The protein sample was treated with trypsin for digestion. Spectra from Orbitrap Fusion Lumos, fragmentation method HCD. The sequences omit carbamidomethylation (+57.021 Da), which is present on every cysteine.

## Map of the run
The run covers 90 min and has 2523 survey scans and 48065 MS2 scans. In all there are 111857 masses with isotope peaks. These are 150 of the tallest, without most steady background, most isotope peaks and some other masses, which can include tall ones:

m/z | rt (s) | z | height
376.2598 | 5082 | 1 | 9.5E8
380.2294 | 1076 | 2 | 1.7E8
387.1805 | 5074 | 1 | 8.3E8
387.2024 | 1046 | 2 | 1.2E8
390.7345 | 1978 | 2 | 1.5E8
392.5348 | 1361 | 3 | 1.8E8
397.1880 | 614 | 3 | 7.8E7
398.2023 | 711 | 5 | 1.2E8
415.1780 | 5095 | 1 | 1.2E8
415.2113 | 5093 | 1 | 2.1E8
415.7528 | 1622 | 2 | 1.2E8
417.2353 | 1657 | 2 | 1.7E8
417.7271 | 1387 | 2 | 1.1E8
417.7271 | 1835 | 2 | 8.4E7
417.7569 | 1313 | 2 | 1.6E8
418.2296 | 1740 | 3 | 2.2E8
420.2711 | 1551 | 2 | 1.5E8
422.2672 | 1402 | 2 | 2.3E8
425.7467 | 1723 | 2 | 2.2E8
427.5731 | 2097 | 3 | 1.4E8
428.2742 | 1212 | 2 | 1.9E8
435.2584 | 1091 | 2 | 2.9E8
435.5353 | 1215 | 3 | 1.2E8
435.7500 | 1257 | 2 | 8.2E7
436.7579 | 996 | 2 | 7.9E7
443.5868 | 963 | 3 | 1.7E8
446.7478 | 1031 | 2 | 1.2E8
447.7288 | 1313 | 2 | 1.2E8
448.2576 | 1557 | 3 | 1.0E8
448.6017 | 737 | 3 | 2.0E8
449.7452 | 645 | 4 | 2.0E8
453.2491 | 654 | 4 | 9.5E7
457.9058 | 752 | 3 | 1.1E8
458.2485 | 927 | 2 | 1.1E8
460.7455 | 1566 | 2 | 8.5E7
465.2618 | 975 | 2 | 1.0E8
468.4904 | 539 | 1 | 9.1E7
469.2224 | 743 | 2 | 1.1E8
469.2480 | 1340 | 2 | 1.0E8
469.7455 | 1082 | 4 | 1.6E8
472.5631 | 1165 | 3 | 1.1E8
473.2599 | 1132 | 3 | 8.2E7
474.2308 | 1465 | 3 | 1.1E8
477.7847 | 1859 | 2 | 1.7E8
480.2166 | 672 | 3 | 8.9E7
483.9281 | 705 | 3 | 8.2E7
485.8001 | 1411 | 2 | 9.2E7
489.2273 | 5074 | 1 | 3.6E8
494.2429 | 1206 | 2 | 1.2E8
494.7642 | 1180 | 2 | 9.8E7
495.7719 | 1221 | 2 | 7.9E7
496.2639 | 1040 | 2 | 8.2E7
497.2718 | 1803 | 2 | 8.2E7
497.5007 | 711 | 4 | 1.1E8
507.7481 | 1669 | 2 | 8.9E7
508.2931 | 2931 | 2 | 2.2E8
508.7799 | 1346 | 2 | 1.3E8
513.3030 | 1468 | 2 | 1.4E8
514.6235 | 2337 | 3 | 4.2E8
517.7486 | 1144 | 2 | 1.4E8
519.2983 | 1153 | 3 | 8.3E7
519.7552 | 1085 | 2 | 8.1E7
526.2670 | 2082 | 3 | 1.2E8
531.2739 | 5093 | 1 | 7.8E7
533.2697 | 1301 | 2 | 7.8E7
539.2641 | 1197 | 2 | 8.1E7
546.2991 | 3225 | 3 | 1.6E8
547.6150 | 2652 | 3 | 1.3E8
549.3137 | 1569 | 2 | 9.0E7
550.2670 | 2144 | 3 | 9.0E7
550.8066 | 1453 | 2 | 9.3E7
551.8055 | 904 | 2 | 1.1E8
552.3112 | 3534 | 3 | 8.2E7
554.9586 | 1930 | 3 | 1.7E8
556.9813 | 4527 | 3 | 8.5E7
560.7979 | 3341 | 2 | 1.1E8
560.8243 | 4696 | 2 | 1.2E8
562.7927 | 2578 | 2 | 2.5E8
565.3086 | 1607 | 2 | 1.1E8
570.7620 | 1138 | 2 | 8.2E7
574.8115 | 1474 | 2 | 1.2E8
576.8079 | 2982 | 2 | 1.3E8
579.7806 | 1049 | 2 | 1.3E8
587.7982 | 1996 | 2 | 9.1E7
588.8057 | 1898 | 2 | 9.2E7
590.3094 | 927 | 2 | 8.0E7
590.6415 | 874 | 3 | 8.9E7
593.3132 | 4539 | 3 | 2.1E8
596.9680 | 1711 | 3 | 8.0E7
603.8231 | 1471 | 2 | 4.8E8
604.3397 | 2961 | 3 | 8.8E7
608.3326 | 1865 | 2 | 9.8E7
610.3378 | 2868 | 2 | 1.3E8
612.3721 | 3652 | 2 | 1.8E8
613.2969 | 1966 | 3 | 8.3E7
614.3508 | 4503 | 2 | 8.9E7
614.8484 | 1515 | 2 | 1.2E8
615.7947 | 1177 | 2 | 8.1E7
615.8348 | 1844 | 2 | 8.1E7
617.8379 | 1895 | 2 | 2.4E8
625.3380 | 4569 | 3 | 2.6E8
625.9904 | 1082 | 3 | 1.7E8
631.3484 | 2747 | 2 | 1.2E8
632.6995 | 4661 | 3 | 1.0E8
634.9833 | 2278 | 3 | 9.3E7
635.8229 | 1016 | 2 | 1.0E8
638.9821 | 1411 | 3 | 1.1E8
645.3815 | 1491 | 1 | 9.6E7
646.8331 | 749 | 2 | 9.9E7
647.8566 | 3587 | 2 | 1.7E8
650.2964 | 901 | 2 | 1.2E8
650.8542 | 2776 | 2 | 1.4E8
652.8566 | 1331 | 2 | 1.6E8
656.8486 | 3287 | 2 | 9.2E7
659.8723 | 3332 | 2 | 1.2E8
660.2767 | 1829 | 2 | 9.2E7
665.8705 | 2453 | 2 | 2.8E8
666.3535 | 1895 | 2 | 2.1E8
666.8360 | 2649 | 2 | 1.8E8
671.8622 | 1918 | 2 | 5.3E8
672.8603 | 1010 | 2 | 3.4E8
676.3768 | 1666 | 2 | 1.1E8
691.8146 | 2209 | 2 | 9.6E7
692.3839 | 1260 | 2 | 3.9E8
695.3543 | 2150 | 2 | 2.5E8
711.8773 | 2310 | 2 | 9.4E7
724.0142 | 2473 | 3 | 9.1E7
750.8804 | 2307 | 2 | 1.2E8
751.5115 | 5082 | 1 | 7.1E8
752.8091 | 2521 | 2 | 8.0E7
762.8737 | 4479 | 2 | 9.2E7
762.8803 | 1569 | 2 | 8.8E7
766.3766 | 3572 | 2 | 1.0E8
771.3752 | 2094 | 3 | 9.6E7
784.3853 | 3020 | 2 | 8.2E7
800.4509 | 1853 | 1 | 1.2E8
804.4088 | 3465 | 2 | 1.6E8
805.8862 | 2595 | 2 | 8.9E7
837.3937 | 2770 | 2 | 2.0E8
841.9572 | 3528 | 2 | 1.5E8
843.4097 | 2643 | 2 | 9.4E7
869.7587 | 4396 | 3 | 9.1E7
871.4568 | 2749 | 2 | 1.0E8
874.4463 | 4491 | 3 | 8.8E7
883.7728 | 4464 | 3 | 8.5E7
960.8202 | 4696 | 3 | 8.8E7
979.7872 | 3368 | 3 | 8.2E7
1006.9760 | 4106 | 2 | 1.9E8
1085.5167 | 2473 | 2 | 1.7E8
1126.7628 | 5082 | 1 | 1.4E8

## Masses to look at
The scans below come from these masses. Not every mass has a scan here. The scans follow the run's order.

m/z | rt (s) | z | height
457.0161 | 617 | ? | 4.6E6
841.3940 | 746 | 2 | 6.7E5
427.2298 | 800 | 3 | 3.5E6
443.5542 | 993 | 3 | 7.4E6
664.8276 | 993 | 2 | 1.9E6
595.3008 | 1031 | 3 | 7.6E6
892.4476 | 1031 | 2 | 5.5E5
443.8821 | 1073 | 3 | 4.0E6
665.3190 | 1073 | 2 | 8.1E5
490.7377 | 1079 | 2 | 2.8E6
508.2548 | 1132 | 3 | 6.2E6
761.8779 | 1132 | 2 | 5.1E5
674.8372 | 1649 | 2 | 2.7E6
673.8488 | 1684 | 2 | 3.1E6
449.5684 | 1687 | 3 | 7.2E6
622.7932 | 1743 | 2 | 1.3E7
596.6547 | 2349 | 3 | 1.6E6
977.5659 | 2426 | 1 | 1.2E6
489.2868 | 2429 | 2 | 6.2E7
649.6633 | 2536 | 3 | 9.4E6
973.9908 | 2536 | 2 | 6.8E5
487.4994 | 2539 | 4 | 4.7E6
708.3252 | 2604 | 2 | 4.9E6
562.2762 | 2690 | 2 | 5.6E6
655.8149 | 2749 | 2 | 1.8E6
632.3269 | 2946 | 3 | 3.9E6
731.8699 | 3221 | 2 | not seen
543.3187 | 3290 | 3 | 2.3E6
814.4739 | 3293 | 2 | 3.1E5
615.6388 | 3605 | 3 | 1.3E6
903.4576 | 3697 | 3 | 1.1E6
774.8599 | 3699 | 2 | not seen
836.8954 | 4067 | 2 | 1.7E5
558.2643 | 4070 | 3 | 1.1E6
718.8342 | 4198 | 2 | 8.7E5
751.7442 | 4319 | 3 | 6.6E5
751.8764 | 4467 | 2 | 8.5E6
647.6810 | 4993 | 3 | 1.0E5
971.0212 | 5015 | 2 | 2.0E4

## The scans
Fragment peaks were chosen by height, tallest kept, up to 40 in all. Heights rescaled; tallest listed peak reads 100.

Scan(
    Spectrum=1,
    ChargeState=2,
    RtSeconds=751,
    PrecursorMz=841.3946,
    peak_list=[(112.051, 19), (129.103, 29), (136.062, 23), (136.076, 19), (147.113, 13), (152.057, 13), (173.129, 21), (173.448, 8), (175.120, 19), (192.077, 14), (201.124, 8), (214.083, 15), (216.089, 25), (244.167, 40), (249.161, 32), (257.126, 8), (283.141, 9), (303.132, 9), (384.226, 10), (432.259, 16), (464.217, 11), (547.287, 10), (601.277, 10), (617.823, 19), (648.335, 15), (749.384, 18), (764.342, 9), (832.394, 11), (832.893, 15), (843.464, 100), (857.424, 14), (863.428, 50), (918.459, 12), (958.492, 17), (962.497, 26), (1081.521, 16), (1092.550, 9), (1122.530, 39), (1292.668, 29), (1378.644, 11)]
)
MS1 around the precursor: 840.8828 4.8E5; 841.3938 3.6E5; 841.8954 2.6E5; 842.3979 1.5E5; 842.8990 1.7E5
Likeliest peptide: no reliable match

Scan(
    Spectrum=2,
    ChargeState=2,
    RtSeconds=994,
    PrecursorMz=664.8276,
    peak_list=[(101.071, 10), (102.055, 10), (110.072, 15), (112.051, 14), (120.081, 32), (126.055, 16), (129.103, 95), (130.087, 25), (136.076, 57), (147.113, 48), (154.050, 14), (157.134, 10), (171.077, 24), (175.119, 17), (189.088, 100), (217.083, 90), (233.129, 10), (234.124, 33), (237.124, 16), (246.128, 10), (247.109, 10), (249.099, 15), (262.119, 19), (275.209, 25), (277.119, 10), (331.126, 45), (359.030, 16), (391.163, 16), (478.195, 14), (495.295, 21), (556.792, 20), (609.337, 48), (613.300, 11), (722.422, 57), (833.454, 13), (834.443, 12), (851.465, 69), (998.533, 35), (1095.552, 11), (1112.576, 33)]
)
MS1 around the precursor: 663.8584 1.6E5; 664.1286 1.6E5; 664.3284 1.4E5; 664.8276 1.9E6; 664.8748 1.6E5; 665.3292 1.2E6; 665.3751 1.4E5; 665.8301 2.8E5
Likeliest peptide: SENFEINGYKK
Est. probability: 0.99
Alternatives: nothing close
Fragment annotation: 189.088 = a2+; 129.103 = y1-H2O+; 217.083 = b2+; 851.465 = y7+; 136.076 = Imm-Y; 722.422 = y6+; 609.337 = y5+; 147.113 = y1+; 331.126 = b3+; 998.533 = y8+; 1112.576 = y9+; 234.124 = internal NF-CO; 120.081 = Imm-F; 275.209 = y2+; 130.087 = y1-NH3+; 495.295 = y4+; 556.792 = y9++; 262.119 = internal NF; 391.163 = internal ENF; 478.195 = b4+; 833.454 = y7-H2O+; 834.443 = y7-NH3+; 1095.552 = y9-NH3+; 102.055 = Imm-E; 277.119 = internal FE

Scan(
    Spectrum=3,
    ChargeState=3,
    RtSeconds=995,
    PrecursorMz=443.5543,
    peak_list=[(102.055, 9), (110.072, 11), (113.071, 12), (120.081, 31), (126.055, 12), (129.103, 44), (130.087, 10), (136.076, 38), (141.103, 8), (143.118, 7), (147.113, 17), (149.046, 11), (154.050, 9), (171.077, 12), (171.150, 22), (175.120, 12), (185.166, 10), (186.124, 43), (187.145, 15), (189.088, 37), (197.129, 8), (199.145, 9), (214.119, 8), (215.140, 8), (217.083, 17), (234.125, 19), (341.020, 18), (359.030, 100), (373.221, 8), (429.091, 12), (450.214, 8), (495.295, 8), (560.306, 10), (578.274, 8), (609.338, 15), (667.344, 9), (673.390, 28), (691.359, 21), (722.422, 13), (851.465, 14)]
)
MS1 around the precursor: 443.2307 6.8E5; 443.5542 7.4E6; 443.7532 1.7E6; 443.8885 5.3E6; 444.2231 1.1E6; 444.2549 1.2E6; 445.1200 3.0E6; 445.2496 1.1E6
The same neutral mass as scan 2, in a different charge state and at about the same time. The peaks in common include that scan's b2+, y1+, y4+, y5+, y6+ and y7+.
Likeliest peptide: SENFEINGYKK
Est. probability: 0.99
Alternatives: nothing close
Fragment annotation: 129.103 = y1-H2O+; 136.076 = Imm-Y; 189.088 = a2+; 120.081 = Imm-F; 147.113 = y1+; 217.083 = b2+; 609.338 = y5+; 851.465 = y7+; 722.422 = y6+; 130.087 = y1-NH3+; 102.055 = Imm-E; 495.295 = y4+

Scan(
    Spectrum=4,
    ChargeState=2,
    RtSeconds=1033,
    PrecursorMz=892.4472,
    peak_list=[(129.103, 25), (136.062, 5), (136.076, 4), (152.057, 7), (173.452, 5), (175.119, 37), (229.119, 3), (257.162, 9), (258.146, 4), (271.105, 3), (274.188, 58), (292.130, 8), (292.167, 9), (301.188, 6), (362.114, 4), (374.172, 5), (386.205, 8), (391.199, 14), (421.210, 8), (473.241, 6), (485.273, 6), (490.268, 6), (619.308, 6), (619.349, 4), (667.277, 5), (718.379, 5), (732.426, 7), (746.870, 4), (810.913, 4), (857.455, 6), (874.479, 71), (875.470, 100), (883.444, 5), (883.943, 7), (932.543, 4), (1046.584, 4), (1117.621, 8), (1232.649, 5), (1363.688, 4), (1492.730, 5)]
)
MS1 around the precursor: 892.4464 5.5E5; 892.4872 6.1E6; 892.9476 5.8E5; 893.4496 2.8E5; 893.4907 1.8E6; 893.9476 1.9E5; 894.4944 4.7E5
Likeliest peptide: YKEMDANTVLSKEQK
Est. probability: 0.99
Alternatives: nothing close
Fragment annotation: 129.103 = y1-H2O+; 292.167 = b2+; 257.162 = y2-H2O+; 386.205 = y3-H2O+; 421.210 = b3+; 1117.621 = y10+; 732.426 = y6+; 883.943 = precursor-NH3++; 667.277 = b5+; 1232.649 = y11+; 1492.730 = y13+; 883.444 = precursor-H2O++; 136.076 = Imm-Y; 810.913 = y14++; 746.870 = y13++; 258.146 = y2-NH3+; 1046.584 = y9+; 932.543 = y8+; 619.349 = y5+; 1363.688 = y12+

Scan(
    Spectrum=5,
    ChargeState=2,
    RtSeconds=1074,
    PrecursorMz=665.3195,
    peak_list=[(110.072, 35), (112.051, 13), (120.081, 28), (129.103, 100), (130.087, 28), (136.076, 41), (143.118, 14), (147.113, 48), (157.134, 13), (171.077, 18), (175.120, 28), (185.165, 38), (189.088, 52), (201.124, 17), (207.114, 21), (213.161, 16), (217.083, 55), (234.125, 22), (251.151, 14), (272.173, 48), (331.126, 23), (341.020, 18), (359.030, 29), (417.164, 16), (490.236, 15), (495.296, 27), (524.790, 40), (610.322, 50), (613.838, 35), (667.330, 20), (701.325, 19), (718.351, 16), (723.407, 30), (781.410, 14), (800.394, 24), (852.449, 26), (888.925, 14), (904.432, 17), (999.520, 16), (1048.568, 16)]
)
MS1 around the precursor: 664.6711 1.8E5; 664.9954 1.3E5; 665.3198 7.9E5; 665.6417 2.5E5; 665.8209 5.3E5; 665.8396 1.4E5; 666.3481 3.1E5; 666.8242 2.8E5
Compared with scan 3, this peptide measures about 0.98 Da heavier. Shared peaks include that scan's b2+, y1+ and y4+. Shifted by that mass: scan 3's y5+ to 610.322, y6+ to 723.407, y7+ to 852.449.
Likeliest peptide: SENFEIN(+0.98)GYKK
Est. probability: 0.99
Alternatives: nothing close
Fragment annotation: 129.103 = y1-H2O+; 217.083 = b2+; 189.088 = a2+; 610.322 = y5+; 147.113 = y1+; 136.076 = Imm-Y; 723.407 = y6+; 130.087 = y1-NH3+; 120.081 = Imm-F; 495.296 = y4+; 852.449 = y7+; 331.126 = b3+; 999.520 = y8+

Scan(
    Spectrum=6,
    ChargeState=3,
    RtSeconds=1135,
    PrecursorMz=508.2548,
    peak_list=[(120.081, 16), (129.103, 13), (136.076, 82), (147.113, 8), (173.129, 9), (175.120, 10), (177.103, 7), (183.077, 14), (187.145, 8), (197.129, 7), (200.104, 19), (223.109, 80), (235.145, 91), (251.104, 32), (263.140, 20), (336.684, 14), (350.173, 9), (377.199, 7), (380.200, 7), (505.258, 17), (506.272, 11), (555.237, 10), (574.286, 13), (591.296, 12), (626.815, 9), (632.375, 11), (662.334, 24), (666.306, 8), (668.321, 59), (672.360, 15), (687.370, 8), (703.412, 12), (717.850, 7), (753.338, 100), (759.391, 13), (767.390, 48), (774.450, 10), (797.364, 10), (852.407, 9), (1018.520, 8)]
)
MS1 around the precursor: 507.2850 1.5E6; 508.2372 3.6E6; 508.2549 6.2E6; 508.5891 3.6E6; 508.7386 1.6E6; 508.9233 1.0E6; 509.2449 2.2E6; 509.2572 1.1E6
Likeliest peptide: AQAAYDEAASEIRK
Est. probability: 0.99
Alternatives: nothing close
Fragment annotation: 136.076 = Imm-Y; 662.334 = y12++; 200.104 = b2+; 183.077 = b2-NH3+; 129.103 = y1-H2O+; 591.296 = y10++; 703.412 = y6+; 632.375 = y5+; 774.450 = y7+; 626.815 = y11++; 147.113 = y1+; 1018.520 = y9+; 717.850 = y13-NH3++
Probably co-isolated: SYVYQAMR/2 at m/z 509.24, with 175.120 = y1+; 251.104 = b2+; 350.173 = b3+; 377.199 = y3+; 505.258 = y4+; 668.321 = y5+; 767.390 = y6+

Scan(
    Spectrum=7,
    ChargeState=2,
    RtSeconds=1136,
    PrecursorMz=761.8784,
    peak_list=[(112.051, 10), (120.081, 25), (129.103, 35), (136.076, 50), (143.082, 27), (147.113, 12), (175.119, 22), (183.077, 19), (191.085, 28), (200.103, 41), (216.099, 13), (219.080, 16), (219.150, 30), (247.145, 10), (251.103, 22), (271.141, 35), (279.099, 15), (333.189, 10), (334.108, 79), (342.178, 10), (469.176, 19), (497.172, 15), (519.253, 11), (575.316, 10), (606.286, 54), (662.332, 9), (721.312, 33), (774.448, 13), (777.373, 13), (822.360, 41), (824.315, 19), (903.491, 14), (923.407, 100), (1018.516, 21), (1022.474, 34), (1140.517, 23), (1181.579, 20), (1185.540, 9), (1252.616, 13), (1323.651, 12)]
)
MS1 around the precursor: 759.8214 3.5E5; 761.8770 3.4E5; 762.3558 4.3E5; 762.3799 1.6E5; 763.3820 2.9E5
Same neutral mass as scan 6, at another charge and at about the same time. The peaks in common include that scan's b2+, y1+, y7+, y9+ and y12++.
Likeliest peptide: AQAAYDEAASEIRK
Est. probability: 0.99
Alternatives: nothing close
Fragment annotation: 136.076 = Imm-Y; 200.103 = b2+; 129.103 = y1-H2O+; 271.141 = b3+; 1018.516 = y9+; 1181.579 = y10+; 183.077 = b2-NH3+; 903.491 = y8+; 774.448 = y7+; 1252.616 = y11+; 147.113 = y1+; 1323.651 = y12+; 342.178 = b4+; 662.332 = y12++

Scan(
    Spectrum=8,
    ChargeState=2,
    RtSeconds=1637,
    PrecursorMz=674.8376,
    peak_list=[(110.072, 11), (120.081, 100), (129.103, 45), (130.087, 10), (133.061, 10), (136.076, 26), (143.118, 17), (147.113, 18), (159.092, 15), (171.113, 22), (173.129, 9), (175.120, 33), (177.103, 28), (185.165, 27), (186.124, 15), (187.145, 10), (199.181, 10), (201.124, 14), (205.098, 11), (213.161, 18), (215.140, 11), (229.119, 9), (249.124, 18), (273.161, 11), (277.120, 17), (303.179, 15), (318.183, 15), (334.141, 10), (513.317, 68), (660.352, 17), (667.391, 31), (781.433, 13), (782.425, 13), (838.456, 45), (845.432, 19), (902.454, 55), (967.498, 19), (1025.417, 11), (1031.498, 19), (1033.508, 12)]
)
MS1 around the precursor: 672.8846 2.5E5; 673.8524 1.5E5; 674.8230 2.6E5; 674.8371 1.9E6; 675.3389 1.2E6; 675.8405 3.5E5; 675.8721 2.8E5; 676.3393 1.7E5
Likeliest peptide: IGFEGGQM(+15.99)PLQR
Est. probability: 0.95
Alternatives: nothing close
Fragment annotation: 120.081 = Imm-F; 513.317 = y4+; 902.454 = y8+; 838.456 = y8-CH4SO+; 175.120 = y1+; 177.103 = internal GF-CO; 171.113 = b2+; 845.432 = y7+; 967.498 = y9-CH4SO+; 1031.498 = y9+; 249.124 = internal FE-CO; 277.120 = internal FE; 660.352 = y5+; 143.118 = a2+; 318.183 = b3+; 303.179 = y2+; 781.433 = y7-CH4SO+; 205.098 = internal GF; 334.141 = internal GFE

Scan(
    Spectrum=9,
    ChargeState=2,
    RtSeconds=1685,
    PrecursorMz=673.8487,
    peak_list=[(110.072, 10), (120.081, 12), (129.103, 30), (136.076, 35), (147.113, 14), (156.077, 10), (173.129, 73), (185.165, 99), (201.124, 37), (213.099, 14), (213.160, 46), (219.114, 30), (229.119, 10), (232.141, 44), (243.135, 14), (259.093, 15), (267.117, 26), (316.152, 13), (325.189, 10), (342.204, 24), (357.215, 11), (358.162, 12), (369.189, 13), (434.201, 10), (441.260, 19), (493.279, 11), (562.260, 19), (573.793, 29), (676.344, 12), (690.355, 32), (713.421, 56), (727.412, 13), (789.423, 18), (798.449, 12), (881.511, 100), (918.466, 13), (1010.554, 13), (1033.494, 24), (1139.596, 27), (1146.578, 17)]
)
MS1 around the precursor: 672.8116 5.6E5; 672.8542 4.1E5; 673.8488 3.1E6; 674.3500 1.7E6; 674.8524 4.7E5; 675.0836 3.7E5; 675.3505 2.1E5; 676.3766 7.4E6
Likeliest peptide: SILDEVKQSDGR
Est. probability: 0.99
Alternatives: nothing close
Fragment annotation: 173.129 = a2+; 232.141 = y2+; 201.124 = b2+; 690.355 = y6+; 573.793 = y10++; 342.204 = internal ILD; 1033.494 = y9+; 562.260 = y5+; 789.423 = y7+; 1146.578 = y10+; 918.466 = y8+; 358.162 = internal LDE; 357.215 = internal EVK; 434.201 = y4+

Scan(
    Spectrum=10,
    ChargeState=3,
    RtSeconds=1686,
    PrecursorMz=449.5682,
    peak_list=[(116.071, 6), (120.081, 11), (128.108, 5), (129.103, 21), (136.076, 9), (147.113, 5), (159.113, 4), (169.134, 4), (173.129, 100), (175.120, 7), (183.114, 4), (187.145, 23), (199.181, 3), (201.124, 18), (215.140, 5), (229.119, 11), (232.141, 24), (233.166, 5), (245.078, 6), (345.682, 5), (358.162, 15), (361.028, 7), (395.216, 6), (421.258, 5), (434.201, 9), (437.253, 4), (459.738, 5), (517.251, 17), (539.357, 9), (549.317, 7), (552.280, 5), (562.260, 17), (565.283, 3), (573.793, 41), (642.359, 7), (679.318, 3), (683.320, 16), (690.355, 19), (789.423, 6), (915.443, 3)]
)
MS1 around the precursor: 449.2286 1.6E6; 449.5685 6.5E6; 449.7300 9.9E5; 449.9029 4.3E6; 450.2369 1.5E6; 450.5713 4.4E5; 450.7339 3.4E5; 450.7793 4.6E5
The same neutral mass as scan 9, at another charge and at about the same time. Recurring here: that scan's b2+, y2+, y4+, y5+, y6+, y7+ and y10++.
Likeliest peptide: SILDEVKQSDGR
Est. probability: 0.99
Alternatives: nothing close
Fragment annotation: 173.129 = a2+; 573.793 = y10++; 232.141 = y2+; 690.355 = y6+; 201.124 = b2+; 562.260 = y5+; 517.251 = y9++; 358.162 = internal LDE; 229.119 = internal LD; 434.201 = y4+; 175.120 = y1+; 789.423 = y7+; 245.078 = internal DE; 395.216 = y7++; 459.738 = y8++; 345.682 = y6++; 183.114 = b2-H2O+; 565.283 = y10-NH3++

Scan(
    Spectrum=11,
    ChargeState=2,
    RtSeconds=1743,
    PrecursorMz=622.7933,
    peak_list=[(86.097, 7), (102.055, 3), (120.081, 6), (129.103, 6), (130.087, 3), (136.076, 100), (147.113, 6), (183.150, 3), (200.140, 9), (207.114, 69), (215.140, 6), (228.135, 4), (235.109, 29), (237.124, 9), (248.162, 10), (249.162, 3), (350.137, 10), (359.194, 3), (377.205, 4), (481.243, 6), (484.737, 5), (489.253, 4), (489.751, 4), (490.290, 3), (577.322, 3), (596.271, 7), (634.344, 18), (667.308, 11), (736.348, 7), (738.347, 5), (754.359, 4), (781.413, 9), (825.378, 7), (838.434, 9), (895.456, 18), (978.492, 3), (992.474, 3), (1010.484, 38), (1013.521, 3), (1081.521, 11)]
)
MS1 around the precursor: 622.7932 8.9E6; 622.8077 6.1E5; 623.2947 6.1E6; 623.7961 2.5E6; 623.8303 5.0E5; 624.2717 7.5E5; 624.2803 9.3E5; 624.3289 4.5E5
Likeliest peptide: YADGGFGSLETK
Est. probability: 0.99
Alternatives: nothing close
Fragment annotation: 136.076 = Imm-Y; 207.114 = a2+; 1010.484 = y10+; 235.109 = b2+; 895.456 = y9+; 634.344 = y6+; 1081.521 = y11+; 248.162 = y2+; 350.137 = b3+; 838.434 = y8+; 781.413 = y7+; 86.097 = Imm-L/I; 129.103 = y1-H2O+; 147.113 = y1+; 120.081 = Imm-F; 377.205 = y3+; 577.322 = y5+; 102.055 = Imm-E; 992.474 = y10-H2O+; 359.194 = y3-H2O+; 490.290 = y4+; 130.087 = y1-NH3+

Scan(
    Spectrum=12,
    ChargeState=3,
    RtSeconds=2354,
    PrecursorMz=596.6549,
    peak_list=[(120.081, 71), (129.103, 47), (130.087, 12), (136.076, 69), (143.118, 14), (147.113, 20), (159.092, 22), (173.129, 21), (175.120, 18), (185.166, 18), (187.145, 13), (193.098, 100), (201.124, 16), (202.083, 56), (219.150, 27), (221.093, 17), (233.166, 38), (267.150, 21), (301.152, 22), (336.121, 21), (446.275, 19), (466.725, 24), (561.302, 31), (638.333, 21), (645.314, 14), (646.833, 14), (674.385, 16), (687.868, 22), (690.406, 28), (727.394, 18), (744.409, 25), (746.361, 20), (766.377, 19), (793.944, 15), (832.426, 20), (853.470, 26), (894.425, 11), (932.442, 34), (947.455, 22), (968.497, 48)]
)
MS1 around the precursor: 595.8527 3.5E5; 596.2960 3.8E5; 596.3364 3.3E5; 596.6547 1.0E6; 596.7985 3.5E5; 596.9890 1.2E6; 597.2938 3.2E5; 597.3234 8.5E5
Likeliest peptide: SNVIVKENETLDSALR
Est. probability: 0.99
Alternatives: nothing close
Fragment annotation: 202.083 = b2+; 561.302 = y5+; 744.409 = y13++; 687.868 = y12++; 301.152 = b3+; 638.333 = y11++; 446.275 = y4+; 175.120 = y1+; 674.385 = y6+; 793.944 = y14++

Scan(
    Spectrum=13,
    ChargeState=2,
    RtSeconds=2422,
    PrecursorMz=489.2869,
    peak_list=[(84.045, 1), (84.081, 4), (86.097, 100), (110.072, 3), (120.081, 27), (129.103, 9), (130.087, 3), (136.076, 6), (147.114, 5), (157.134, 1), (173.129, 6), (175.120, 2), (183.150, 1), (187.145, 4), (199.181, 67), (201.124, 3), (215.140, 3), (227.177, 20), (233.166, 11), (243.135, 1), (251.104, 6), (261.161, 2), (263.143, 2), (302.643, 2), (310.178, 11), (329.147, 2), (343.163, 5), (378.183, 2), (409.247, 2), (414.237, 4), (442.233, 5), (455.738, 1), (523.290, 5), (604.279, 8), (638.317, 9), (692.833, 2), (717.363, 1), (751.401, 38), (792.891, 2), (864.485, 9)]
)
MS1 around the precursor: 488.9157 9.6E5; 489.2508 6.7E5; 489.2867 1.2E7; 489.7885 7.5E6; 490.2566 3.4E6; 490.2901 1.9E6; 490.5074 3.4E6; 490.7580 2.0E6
Likeliest peptide: LLLDNVYK
Est. probability: 0.99
Alternatives: nothing close
Fragment annotation: 86.097 = Imm-L/I; 199.181 = a2+; 751.401 = y6+; 227.177 = b2+; 310.178 = y2+; 638.317 = y5+; 129.103 = y1-H2O+; 864.485 = y7+; 136.076 = Imm-Y; 523.290 = y4+; 343.163 = internal LDN; 147.114 = y1+; 442.233 = internal LDNV; 84.081 = Imm-K-NH3; 130.087 = y1-NH3+; 329.147 = internal DNV; 409.247 = y3+

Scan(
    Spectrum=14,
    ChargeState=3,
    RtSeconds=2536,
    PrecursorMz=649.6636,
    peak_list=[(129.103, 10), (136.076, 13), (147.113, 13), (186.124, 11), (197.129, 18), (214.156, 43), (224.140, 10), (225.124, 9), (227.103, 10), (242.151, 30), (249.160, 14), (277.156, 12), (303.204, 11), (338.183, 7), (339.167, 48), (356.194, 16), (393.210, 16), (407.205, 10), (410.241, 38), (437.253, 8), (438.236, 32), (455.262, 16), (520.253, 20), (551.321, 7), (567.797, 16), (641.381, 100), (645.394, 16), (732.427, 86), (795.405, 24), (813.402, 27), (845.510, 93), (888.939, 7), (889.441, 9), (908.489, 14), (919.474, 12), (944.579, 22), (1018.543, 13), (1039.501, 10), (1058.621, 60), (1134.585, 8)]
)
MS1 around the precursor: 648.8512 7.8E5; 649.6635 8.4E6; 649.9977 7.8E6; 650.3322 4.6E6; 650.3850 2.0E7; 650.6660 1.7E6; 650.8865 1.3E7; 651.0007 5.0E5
Likeliest peptide: VAHREGYPEIGLYWEK
Est. probability: 0.90
Alternatives: nothing close
Fragment annotation: 813.402 = b7+; 795.405 = y6+; 520.253 = b9++; 567.797 = y9++; 908.489 = y7+; 147.113 = y1+; 136.076 = Imm-Y; 407.205 = b7++; 129.103 = y1-H2O+; 1039.501 = b9+; 889.441 = y14++ isotope; 1134.585 = y9+; 888.939 = y14++

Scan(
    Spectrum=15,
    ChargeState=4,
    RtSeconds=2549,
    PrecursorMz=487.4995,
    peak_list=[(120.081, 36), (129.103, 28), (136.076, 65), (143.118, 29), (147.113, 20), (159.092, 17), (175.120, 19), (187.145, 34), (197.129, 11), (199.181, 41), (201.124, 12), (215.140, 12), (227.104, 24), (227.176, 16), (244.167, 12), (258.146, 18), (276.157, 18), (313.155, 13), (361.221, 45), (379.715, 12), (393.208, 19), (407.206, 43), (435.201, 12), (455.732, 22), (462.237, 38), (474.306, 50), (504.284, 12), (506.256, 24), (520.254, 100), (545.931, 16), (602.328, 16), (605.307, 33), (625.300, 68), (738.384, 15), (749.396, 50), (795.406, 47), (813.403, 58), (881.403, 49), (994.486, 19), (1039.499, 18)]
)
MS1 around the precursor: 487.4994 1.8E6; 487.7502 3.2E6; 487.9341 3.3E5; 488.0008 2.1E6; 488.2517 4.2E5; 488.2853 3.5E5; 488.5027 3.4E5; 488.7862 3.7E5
Same neutral mass as scan 14, at another charge and at about the same time. Shared peaks include scan 14's b7+, b7++, b9+, b9++, y1+ and y6+.
Likeliest peptide: VAHREGYPEIGLYWEK
Est. probability: 0.99
Alternatives: nothing close
Fragment annotation: 520.254 = b9++; 625.300 = y4+; 136.076 = Imm-Y; 813.403 = b7+; 795.406 = y6+; 407.206 = b7++; 462.237 = y3+; 605.307 = b11++; 143.118 = a2+; 129.103 = y1-H2O+; 227.104 = internal PE; 455.732 = b8++; 147.113 = y1+; 276.157 = y2+; 1039.499 = b9+; 258.146 = y2-H2O+; 159.092 = Imm-W; 738.384 = y5+; 313.155 = y4++

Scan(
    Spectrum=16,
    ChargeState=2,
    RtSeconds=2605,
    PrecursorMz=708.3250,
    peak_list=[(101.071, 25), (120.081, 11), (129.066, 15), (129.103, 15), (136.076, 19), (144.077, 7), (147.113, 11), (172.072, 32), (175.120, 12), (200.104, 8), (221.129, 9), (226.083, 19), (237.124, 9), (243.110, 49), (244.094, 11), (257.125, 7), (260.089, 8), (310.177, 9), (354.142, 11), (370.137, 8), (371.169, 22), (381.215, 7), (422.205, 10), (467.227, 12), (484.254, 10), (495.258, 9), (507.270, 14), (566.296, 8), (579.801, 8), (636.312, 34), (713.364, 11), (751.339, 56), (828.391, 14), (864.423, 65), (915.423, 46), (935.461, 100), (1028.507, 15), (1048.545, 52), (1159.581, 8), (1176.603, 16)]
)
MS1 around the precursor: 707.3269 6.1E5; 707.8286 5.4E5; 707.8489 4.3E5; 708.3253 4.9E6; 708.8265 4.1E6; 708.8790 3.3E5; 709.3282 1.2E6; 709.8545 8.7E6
Likeliest peptide: GADGSLSDFANAYK
Est. probability: 0.99
Alternatives: nothing close
Fragment annotation: 915.423 = y8+; 101.071 = a2+; 136.076 = Imm-Y; 226.083 = b3-H2O+; 1028.507 = y9+; 129.066 = b2+; 129.103 = y1-H2O+; 828.391 = y7+; 147.113 = y1+; 244.094 = b3+; 120.081 = Imm-F; 713.364 = y6+; 495.258 = y4+; 310.177 = y2+; 260.089 = internal DGS; 566.296 = y5+; 370.137 = b5-H2O+; 257.125 = internal ANA; 381.215 = y3+

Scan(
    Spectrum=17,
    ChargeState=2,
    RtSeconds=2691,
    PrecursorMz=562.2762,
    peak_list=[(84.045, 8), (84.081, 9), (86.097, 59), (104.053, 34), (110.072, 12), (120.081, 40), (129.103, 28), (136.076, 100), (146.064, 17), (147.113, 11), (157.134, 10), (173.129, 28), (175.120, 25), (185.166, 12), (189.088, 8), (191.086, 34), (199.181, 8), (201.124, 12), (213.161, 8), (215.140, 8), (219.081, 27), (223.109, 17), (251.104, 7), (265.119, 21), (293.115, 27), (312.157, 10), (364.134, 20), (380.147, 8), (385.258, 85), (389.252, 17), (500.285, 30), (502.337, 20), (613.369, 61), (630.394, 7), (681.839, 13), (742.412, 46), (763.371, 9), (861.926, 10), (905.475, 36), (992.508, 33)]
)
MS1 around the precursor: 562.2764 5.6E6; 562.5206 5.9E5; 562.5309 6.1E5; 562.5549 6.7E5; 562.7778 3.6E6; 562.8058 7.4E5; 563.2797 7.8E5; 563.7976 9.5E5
Likeliest peptide: MSYELDPLR
Est. probability: 0.99
Alternatives: nothing close
Fragment annotation: 136.076 = Imm-Y; 385.258 = y3+; 613.369 = y5+; 86.097 = Imm-L/I; 742.412 = y6+; 905.475 = y7+; 191.086 = a2+; 104.053 = Imm-M; 992.508 = y8+; 500.285 = y4+; 293.115 = internal YE; 219.081 = b2+; 175.120 = y1+; 265.119 = internal YE-CO; 364.134 = b3-H2O+; 223.109 = internal SY-CO; 380.147 = internal SYE; 84.045 = Imm-E-H2O; 251.104 = internal SY

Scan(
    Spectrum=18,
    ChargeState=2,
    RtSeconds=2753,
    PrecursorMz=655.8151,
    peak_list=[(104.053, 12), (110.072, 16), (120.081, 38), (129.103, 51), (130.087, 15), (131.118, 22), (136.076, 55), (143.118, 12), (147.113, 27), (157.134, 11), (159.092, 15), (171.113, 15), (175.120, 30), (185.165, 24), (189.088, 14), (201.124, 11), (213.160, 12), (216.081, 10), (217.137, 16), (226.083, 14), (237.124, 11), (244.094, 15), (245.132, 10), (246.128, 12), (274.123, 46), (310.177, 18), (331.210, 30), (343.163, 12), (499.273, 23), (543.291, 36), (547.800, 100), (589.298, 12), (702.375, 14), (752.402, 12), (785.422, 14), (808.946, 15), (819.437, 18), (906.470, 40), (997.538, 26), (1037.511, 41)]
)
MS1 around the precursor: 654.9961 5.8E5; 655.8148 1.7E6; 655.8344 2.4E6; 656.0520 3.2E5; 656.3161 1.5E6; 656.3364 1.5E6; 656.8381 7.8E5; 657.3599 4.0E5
Likeliest peptide: ICMSYLPDGVR
Est. probability: 0.99
Alternatives: nothing close
Fragment annotation: 136.076 = Imm-Y; 274.123 = b2+; 1037.511 = y9+; 906.470 = y8+; 543.291 = y5+; 331.210 = y3+; 175.120 = y1+; 819.437 = y7+; 246.128 = a2+; 104.053 = Imm-M

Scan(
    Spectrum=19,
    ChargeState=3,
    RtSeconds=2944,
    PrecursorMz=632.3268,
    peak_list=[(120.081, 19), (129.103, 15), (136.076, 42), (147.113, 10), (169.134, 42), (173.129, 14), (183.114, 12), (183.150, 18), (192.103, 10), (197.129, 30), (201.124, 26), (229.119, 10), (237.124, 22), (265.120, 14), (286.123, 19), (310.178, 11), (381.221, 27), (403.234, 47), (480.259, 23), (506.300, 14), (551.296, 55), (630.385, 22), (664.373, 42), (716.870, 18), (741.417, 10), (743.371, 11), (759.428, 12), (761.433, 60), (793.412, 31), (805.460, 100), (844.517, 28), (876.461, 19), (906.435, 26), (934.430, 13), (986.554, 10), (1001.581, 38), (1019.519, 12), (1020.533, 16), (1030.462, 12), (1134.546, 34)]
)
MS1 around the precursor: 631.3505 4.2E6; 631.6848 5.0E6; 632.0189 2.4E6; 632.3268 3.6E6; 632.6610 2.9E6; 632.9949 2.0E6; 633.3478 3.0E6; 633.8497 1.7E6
Likeliest peptide: VTADREAYIDPIAGTFR
Est. probability: 0.99
Alternatives: nothing close
Fragment annotation: 761.433 = y7+; 551.296 = y5+; 136.076 = Imm-Y; 1134.546 = b10+; 381.221 = y7++; 906.435 = b8+; 201.124 = b2+; 480.259 = y4+; 876.461 = y8+; 120.081 = Imm-F; 173.129 = a2+; 1019.519 = b9+; 183.114 = b2-H2O+; 743.371 = b7+; 229.119 = internal ID

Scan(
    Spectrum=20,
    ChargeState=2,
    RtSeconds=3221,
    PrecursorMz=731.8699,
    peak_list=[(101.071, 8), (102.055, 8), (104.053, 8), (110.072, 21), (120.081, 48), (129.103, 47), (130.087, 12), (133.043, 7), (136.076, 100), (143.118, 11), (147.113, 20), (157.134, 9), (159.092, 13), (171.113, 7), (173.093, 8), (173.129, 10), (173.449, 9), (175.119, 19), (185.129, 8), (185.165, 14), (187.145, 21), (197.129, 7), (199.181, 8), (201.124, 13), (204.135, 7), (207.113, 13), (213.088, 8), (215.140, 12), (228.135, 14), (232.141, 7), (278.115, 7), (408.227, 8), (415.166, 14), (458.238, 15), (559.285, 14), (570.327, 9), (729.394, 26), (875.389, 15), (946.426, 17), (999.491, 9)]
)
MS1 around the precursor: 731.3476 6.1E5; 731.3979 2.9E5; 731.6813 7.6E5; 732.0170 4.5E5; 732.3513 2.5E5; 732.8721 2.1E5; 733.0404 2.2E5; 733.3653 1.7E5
Likeliest peptide: LNLHEIYGDFGGK
Est. probability: 0.90
Alternatives: nothing close
Fragment annotation: 136.076 = Imm-Y; 120.081 = Imm-F; 129.103 = y1-H2O+; 110.072 = Imm-H; 147.113 = y1+; 228.135 = b2+; 130.087 = y1-NH3+; 408.227 = y4+; 102.055 = Imm-E; 204.135 = y2+
Probably co-isolated: LSAQGIPMADYVASNDTPEGR/3 at m/z 731.35, with 175.119 = y1+; 201.124 = b2+; 232.141 = y2+; 458.238 = y4+; 559.285 = y5+; 570.327 = b6+; 875.389 = y8+; 946.426 = y9+

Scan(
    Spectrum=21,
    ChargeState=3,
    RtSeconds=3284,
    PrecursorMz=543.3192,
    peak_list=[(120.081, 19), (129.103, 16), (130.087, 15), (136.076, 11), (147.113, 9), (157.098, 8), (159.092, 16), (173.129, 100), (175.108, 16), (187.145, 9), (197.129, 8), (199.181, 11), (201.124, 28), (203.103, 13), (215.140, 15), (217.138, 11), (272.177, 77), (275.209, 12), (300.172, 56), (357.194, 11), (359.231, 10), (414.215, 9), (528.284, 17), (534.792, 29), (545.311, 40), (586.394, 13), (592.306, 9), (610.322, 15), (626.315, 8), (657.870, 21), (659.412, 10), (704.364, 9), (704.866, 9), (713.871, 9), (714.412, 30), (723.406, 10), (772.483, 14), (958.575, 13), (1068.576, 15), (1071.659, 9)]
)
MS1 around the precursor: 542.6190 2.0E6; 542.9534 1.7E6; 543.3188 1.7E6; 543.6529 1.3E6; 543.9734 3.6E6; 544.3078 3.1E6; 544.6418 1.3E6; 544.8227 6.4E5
Likeliest peptide: LSDAAVISVWPTIKK
Est. probability: 0.99
Alternatives: nothing close
Fragment annotation: 173.129 = a2+; 714.412 = y13++; 201.124 = b2+; 159.092 = Imm-W; 129.103 = y1-H2O+; 130.087 = y1-NH3+; 958.575 = y8+; 586.394 = y5+; 275.209 = y2+; 147.113 = y1+; 1071.659 = y9+

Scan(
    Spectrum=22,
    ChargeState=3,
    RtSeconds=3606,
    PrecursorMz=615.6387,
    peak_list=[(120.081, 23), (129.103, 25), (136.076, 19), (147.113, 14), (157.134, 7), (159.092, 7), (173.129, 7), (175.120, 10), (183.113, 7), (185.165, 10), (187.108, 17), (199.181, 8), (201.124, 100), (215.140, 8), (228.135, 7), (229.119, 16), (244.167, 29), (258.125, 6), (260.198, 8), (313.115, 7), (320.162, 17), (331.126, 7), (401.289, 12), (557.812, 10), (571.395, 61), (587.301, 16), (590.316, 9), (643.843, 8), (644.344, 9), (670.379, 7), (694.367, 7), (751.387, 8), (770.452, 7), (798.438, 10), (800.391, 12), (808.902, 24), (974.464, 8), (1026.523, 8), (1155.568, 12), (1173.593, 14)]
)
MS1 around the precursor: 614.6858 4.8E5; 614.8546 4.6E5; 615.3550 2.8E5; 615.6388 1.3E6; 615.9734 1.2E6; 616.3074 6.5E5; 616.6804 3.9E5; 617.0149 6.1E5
Likeliest peptide: DLDNTIFADHISNELK
Est. probability: 0.99
Alternatives: nothing close
Fragment annotation: 201.124 = a2+; 129.103 = y1-H2O+; 808.902 = y14++; 120.081 = Imm-F; 229.119 = b2+; 587.301 = y10++; 147.113 = y1+; 1173.593 = y10+; 800.391 = y14-NH3++; 644.344 = y11++ isotope; 590.316 = y5+; 260.198 = y2+; 1026.523 = y9+; 643.843 = y11++; 215.140 = internal TI; 751.387 = y13++; 694.367 = y12++; 331.126 = internal DNT; 313.115 = internal DNT-H2O

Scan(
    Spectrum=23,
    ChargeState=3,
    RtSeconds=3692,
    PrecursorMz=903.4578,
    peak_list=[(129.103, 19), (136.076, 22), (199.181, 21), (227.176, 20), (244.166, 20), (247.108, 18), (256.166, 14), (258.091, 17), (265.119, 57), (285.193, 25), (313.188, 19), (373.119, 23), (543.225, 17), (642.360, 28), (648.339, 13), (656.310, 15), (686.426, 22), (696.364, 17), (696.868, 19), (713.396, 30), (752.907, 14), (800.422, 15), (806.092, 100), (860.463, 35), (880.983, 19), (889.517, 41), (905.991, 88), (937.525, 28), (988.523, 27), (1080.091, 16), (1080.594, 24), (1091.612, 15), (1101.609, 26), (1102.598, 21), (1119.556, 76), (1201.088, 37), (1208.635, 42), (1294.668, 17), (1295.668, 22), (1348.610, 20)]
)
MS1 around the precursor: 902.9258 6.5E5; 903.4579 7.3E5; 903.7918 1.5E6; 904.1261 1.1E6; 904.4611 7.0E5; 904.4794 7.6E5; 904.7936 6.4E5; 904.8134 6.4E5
Likeliest peptide: EYPCDGIIAVNDKAATTPVLAQSFK
Est. probability: 0.90
Alternatives: nothing close
Fragment annotation: 806.092 = y23+++; 265.119 = a2+; 1208.635 = y23++; 889.517 = y8+; 937.525 = y18++; 1080.594 = y21++ isotope; 373.119 = internal PCD; 136.076 = Imm-Y; 880.983 = y17++; 129.103 = y1-H2O+; 313.188 = internal LAQ; 543.225 = internal PCDGI; 1080.091 = y21++; 656.310 = internal PCDGII; 1091.612 = y10+

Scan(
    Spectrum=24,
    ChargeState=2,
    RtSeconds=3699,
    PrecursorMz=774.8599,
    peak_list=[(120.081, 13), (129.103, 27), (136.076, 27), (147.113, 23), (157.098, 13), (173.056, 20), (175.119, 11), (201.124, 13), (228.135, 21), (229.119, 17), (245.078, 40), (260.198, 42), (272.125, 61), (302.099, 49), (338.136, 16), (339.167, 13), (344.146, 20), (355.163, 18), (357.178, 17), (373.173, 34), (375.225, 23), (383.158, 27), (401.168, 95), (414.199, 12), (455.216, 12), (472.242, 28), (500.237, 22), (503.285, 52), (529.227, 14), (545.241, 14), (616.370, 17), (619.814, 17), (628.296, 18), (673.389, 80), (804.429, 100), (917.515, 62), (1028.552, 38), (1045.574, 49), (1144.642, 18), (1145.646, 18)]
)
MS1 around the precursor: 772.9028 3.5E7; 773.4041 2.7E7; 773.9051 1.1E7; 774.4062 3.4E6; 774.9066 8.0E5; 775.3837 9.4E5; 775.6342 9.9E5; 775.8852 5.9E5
Likeliest peptide: unassigned

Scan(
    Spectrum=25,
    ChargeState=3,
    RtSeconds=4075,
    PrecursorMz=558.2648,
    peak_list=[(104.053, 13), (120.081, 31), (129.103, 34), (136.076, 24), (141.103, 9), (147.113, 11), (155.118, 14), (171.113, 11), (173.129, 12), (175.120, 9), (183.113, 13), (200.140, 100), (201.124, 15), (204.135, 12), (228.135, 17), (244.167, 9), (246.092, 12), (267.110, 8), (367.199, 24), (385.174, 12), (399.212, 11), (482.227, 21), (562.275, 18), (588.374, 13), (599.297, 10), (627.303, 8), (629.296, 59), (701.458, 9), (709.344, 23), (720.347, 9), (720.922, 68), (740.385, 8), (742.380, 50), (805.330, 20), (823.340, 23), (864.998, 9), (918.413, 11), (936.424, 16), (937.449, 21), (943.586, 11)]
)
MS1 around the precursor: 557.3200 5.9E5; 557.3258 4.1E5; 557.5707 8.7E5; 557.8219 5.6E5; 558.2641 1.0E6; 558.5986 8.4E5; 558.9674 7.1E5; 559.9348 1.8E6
Likeliest peptide: MNLDYVDIFYSHR
Est. probability: 0.99
Alternatives: nothing close
Fragment annotation: 120.081 = Imm-F; 136.076 = Imm-Y; 709.344 = y5+; 937.449 = y7+; 562.275 = y4+; 104.053 = Imm-M; 246.092 = b2+; 399.212 = y3+; 175.120 = y1+

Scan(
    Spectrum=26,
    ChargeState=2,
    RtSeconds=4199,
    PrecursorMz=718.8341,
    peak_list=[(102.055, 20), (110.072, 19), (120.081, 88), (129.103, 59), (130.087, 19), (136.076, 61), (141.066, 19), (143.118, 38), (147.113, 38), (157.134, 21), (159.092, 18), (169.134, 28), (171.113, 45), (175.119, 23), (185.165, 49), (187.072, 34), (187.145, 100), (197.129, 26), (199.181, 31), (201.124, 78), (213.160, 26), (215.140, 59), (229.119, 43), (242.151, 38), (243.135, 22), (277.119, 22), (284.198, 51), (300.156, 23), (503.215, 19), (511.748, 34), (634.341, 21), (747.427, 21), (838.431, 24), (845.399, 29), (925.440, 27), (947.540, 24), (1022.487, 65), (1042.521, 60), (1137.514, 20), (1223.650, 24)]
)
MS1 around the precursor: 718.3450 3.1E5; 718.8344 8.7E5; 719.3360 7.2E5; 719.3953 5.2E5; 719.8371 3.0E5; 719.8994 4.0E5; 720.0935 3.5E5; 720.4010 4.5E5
Likeliest peptide: ADIDPFEEIMEK
Est. probability: 0.90
Alternatives: nothing close
Fragment annotation: 120.081 = Imm-F; 1022.487 = y8+; 129.103 = y1-H2O+; 147.113 = y1+; 511.748 = y8++; 187.072 = b2+; 925.440 = y7+; 300.156 = b3+; 1137.514 = y9+; 102.055 = Imm-E; 130.087 = y1-NH3+; 503.215 = internal PFEE
Probably co-isolated: TIFETVLSVDSVK/2 at m/z 719.39, with 215.140 = b2+; 634.341 = y6+; 747.427 = y7+; 947.540 = y9+; 1223.650 = y11+

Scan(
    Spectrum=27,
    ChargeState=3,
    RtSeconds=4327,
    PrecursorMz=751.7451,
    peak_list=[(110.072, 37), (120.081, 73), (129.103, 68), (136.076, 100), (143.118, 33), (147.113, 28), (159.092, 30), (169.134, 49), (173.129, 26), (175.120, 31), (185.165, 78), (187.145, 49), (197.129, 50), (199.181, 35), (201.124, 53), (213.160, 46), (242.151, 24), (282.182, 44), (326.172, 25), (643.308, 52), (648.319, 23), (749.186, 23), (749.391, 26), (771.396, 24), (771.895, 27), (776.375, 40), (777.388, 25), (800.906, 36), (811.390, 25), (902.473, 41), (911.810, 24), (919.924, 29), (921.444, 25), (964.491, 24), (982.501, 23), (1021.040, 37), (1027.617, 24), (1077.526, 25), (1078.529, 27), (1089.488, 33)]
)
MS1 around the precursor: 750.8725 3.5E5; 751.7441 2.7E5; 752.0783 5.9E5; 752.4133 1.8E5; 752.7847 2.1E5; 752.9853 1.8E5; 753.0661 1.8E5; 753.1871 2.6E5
Likeliest peptide: VILIDVPKESSYGIMYNLAK
Est. probability: 0.60
Alternatives: anything else, 0.40
Fragment annotation: 136.076 = Imm-Y; 185.165 = a2+; 129.103 = y1-H2O+; 201.124 = y2-NH3+; 213.160 = b2+; 1021.040 = y18++; 800.906 = y14++; 147.113 = y1+; 964.491 = y17++

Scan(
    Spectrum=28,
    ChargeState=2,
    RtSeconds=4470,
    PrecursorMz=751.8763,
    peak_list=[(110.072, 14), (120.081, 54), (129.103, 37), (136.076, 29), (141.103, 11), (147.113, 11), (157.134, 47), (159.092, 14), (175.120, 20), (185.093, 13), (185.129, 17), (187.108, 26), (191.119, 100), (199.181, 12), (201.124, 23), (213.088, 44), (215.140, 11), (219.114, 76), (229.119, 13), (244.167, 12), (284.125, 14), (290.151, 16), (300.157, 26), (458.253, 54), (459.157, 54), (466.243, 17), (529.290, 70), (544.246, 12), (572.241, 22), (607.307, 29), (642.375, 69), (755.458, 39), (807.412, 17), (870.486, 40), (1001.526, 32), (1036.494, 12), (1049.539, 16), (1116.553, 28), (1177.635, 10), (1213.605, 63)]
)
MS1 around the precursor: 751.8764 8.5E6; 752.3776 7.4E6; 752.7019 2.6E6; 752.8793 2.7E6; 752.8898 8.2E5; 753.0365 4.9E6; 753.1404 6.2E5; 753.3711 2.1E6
Likeliest peptide: AFAPDMDIIAPWR
Est. probability: 0.99
Alternatives: nothing close
Fragment annotation: 191.119 = a2+; 219.114 = b2+; 529.290 = y4+; 642.375 = y5+; 1213.605 = y10+; 458.253 = y3+; 120.081 = Imm-F; 459.157 = internal PDMD; 157.134 = internal IA-CO; 213.088 = internal PD; 870.486 = y7+; 755.458 = y6+; 1001.526 = y8+; 607.307 = y10++; 1116.553 = y9+; 201.124 = internal DI-CO; 572.241 = internal PDMDI; 175.120 = y1+; 185.129 = internal IA; 290.151 = b3+; 159.092 = Imm-W; 284.125 = internal APD; 185.093 = internal PD-CO; 229.119 = internal DI

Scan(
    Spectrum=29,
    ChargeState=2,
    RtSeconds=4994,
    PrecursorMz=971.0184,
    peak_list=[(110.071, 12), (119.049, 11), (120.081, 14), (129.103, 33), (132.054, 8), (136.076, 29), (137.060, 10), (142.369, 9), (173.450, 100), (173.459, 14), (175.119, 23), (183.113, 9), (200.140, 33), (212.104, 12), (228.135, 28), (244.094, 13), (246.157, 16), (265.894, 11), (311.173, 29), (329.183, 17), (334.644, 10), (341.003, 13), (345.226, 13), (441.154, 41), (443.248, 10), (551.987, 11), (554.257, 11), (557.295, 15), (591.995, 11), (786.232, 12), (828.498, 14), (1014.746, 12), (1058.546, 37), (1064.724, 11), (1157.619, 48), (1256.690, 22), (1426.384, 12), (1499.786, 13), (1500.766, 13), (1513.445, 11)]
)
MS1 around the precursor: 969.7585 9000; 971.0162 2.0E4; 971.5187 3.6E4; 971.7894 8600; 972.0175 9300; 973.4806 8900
Likeliest peptide: none found

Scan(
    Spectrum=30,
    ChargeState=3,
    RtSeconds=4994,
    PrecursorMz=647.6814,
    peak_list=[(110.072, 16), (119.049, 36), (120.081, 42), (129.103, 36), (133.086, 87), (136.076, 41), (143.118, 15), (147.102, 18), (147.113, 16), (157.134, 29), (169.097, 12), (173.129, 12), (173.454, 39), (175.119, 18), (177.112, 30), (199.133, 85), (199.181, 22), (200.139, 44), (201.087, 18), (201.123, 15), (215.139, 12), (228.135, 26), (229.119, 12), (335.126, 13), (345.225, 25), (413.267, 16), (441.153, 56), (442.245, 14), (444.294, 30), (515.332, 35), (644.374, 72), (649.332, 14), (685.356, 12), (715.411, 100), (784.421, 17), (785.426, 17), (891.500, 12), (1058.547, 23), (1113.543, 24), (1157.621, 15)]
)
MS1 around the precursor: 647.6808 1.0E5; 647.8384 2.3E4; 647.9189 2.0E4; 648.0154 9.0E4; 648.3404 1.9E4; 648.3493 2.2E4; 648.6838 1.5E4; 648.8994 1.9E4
Likeliest peptide: no confident match

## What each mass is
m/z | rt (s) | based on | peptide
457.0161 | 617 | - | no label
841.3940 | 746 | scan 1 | no label
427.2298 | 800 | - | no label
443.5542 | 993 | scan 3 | SENFEINGYKK
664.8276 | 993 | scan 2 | SENFEINGYKK
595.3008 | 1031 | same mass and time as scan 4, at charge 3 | YKEMDANTVLSKEQK
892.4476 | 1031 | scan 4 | YKEMDANTVLSKEQK
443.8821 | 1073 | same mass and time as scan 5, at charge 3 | SENFEIN(+0.98)GYKK
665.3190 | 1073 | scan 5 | SENFEIN(+0.98)GYKK
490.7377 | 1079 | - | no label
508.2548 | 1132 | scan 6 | AQAAYDEAASEIRK
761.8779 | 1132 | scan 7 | AQAAYDEAASEIRK
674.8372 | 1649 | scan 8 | IGFEGGQM(+15.99)PLQR
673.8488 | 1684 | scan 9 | SILDEVKQSDGR
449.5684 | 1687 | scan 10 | SILDEVKQSDGR
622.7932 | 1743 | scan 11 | YADGGFGSLETK
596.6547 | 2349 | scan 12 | SNVIVKENETLDSALR
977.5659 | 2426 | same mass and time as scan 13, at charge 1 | LLLDNVYK
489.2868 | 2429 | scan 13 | LLLDNVYK
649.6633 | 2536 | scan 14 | VAHREGYPEIGLYWEK
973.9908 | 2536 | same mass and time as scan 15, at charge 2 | VAHREGYPEIGLYWEK
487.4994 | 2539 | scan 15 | VAHREGYPEIGLYWEK
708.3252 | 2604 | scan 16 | GADGSLSDFANAYK
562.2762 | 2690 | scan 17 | MSYELDPLR
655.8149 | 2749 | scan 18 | ICMSYLPDGVR
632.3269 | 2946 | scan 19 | VTADREAYIDPIAGTFR
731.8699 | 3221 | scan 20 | LNLHEIYGDFGGK
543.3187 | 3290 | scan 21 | LSDAAVISVWPTIKK
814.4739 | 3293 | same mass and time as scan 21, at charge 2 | LSDAAVISVWPTIKK
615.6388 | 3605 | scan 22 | DLDNTIFADHISNELK
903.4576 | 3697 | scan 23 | EYPCDGIIAVNDKAATTPVLAQSFK
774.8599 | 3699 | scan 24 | no label
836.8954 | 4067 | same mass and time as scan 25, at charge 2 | MNLDYVDIFYSHR
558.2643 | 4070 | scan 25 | MNLDYVDIFYSHR
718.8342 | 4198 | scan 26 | ADIDPFEEIMEK
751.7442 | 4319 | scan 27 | VILIDVPKESSYGIMYNLAK (uncertain)
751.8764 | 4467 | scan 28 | AFAPDMDIIAPWR
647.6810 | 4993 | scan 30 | no label
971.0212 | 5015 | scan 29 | no label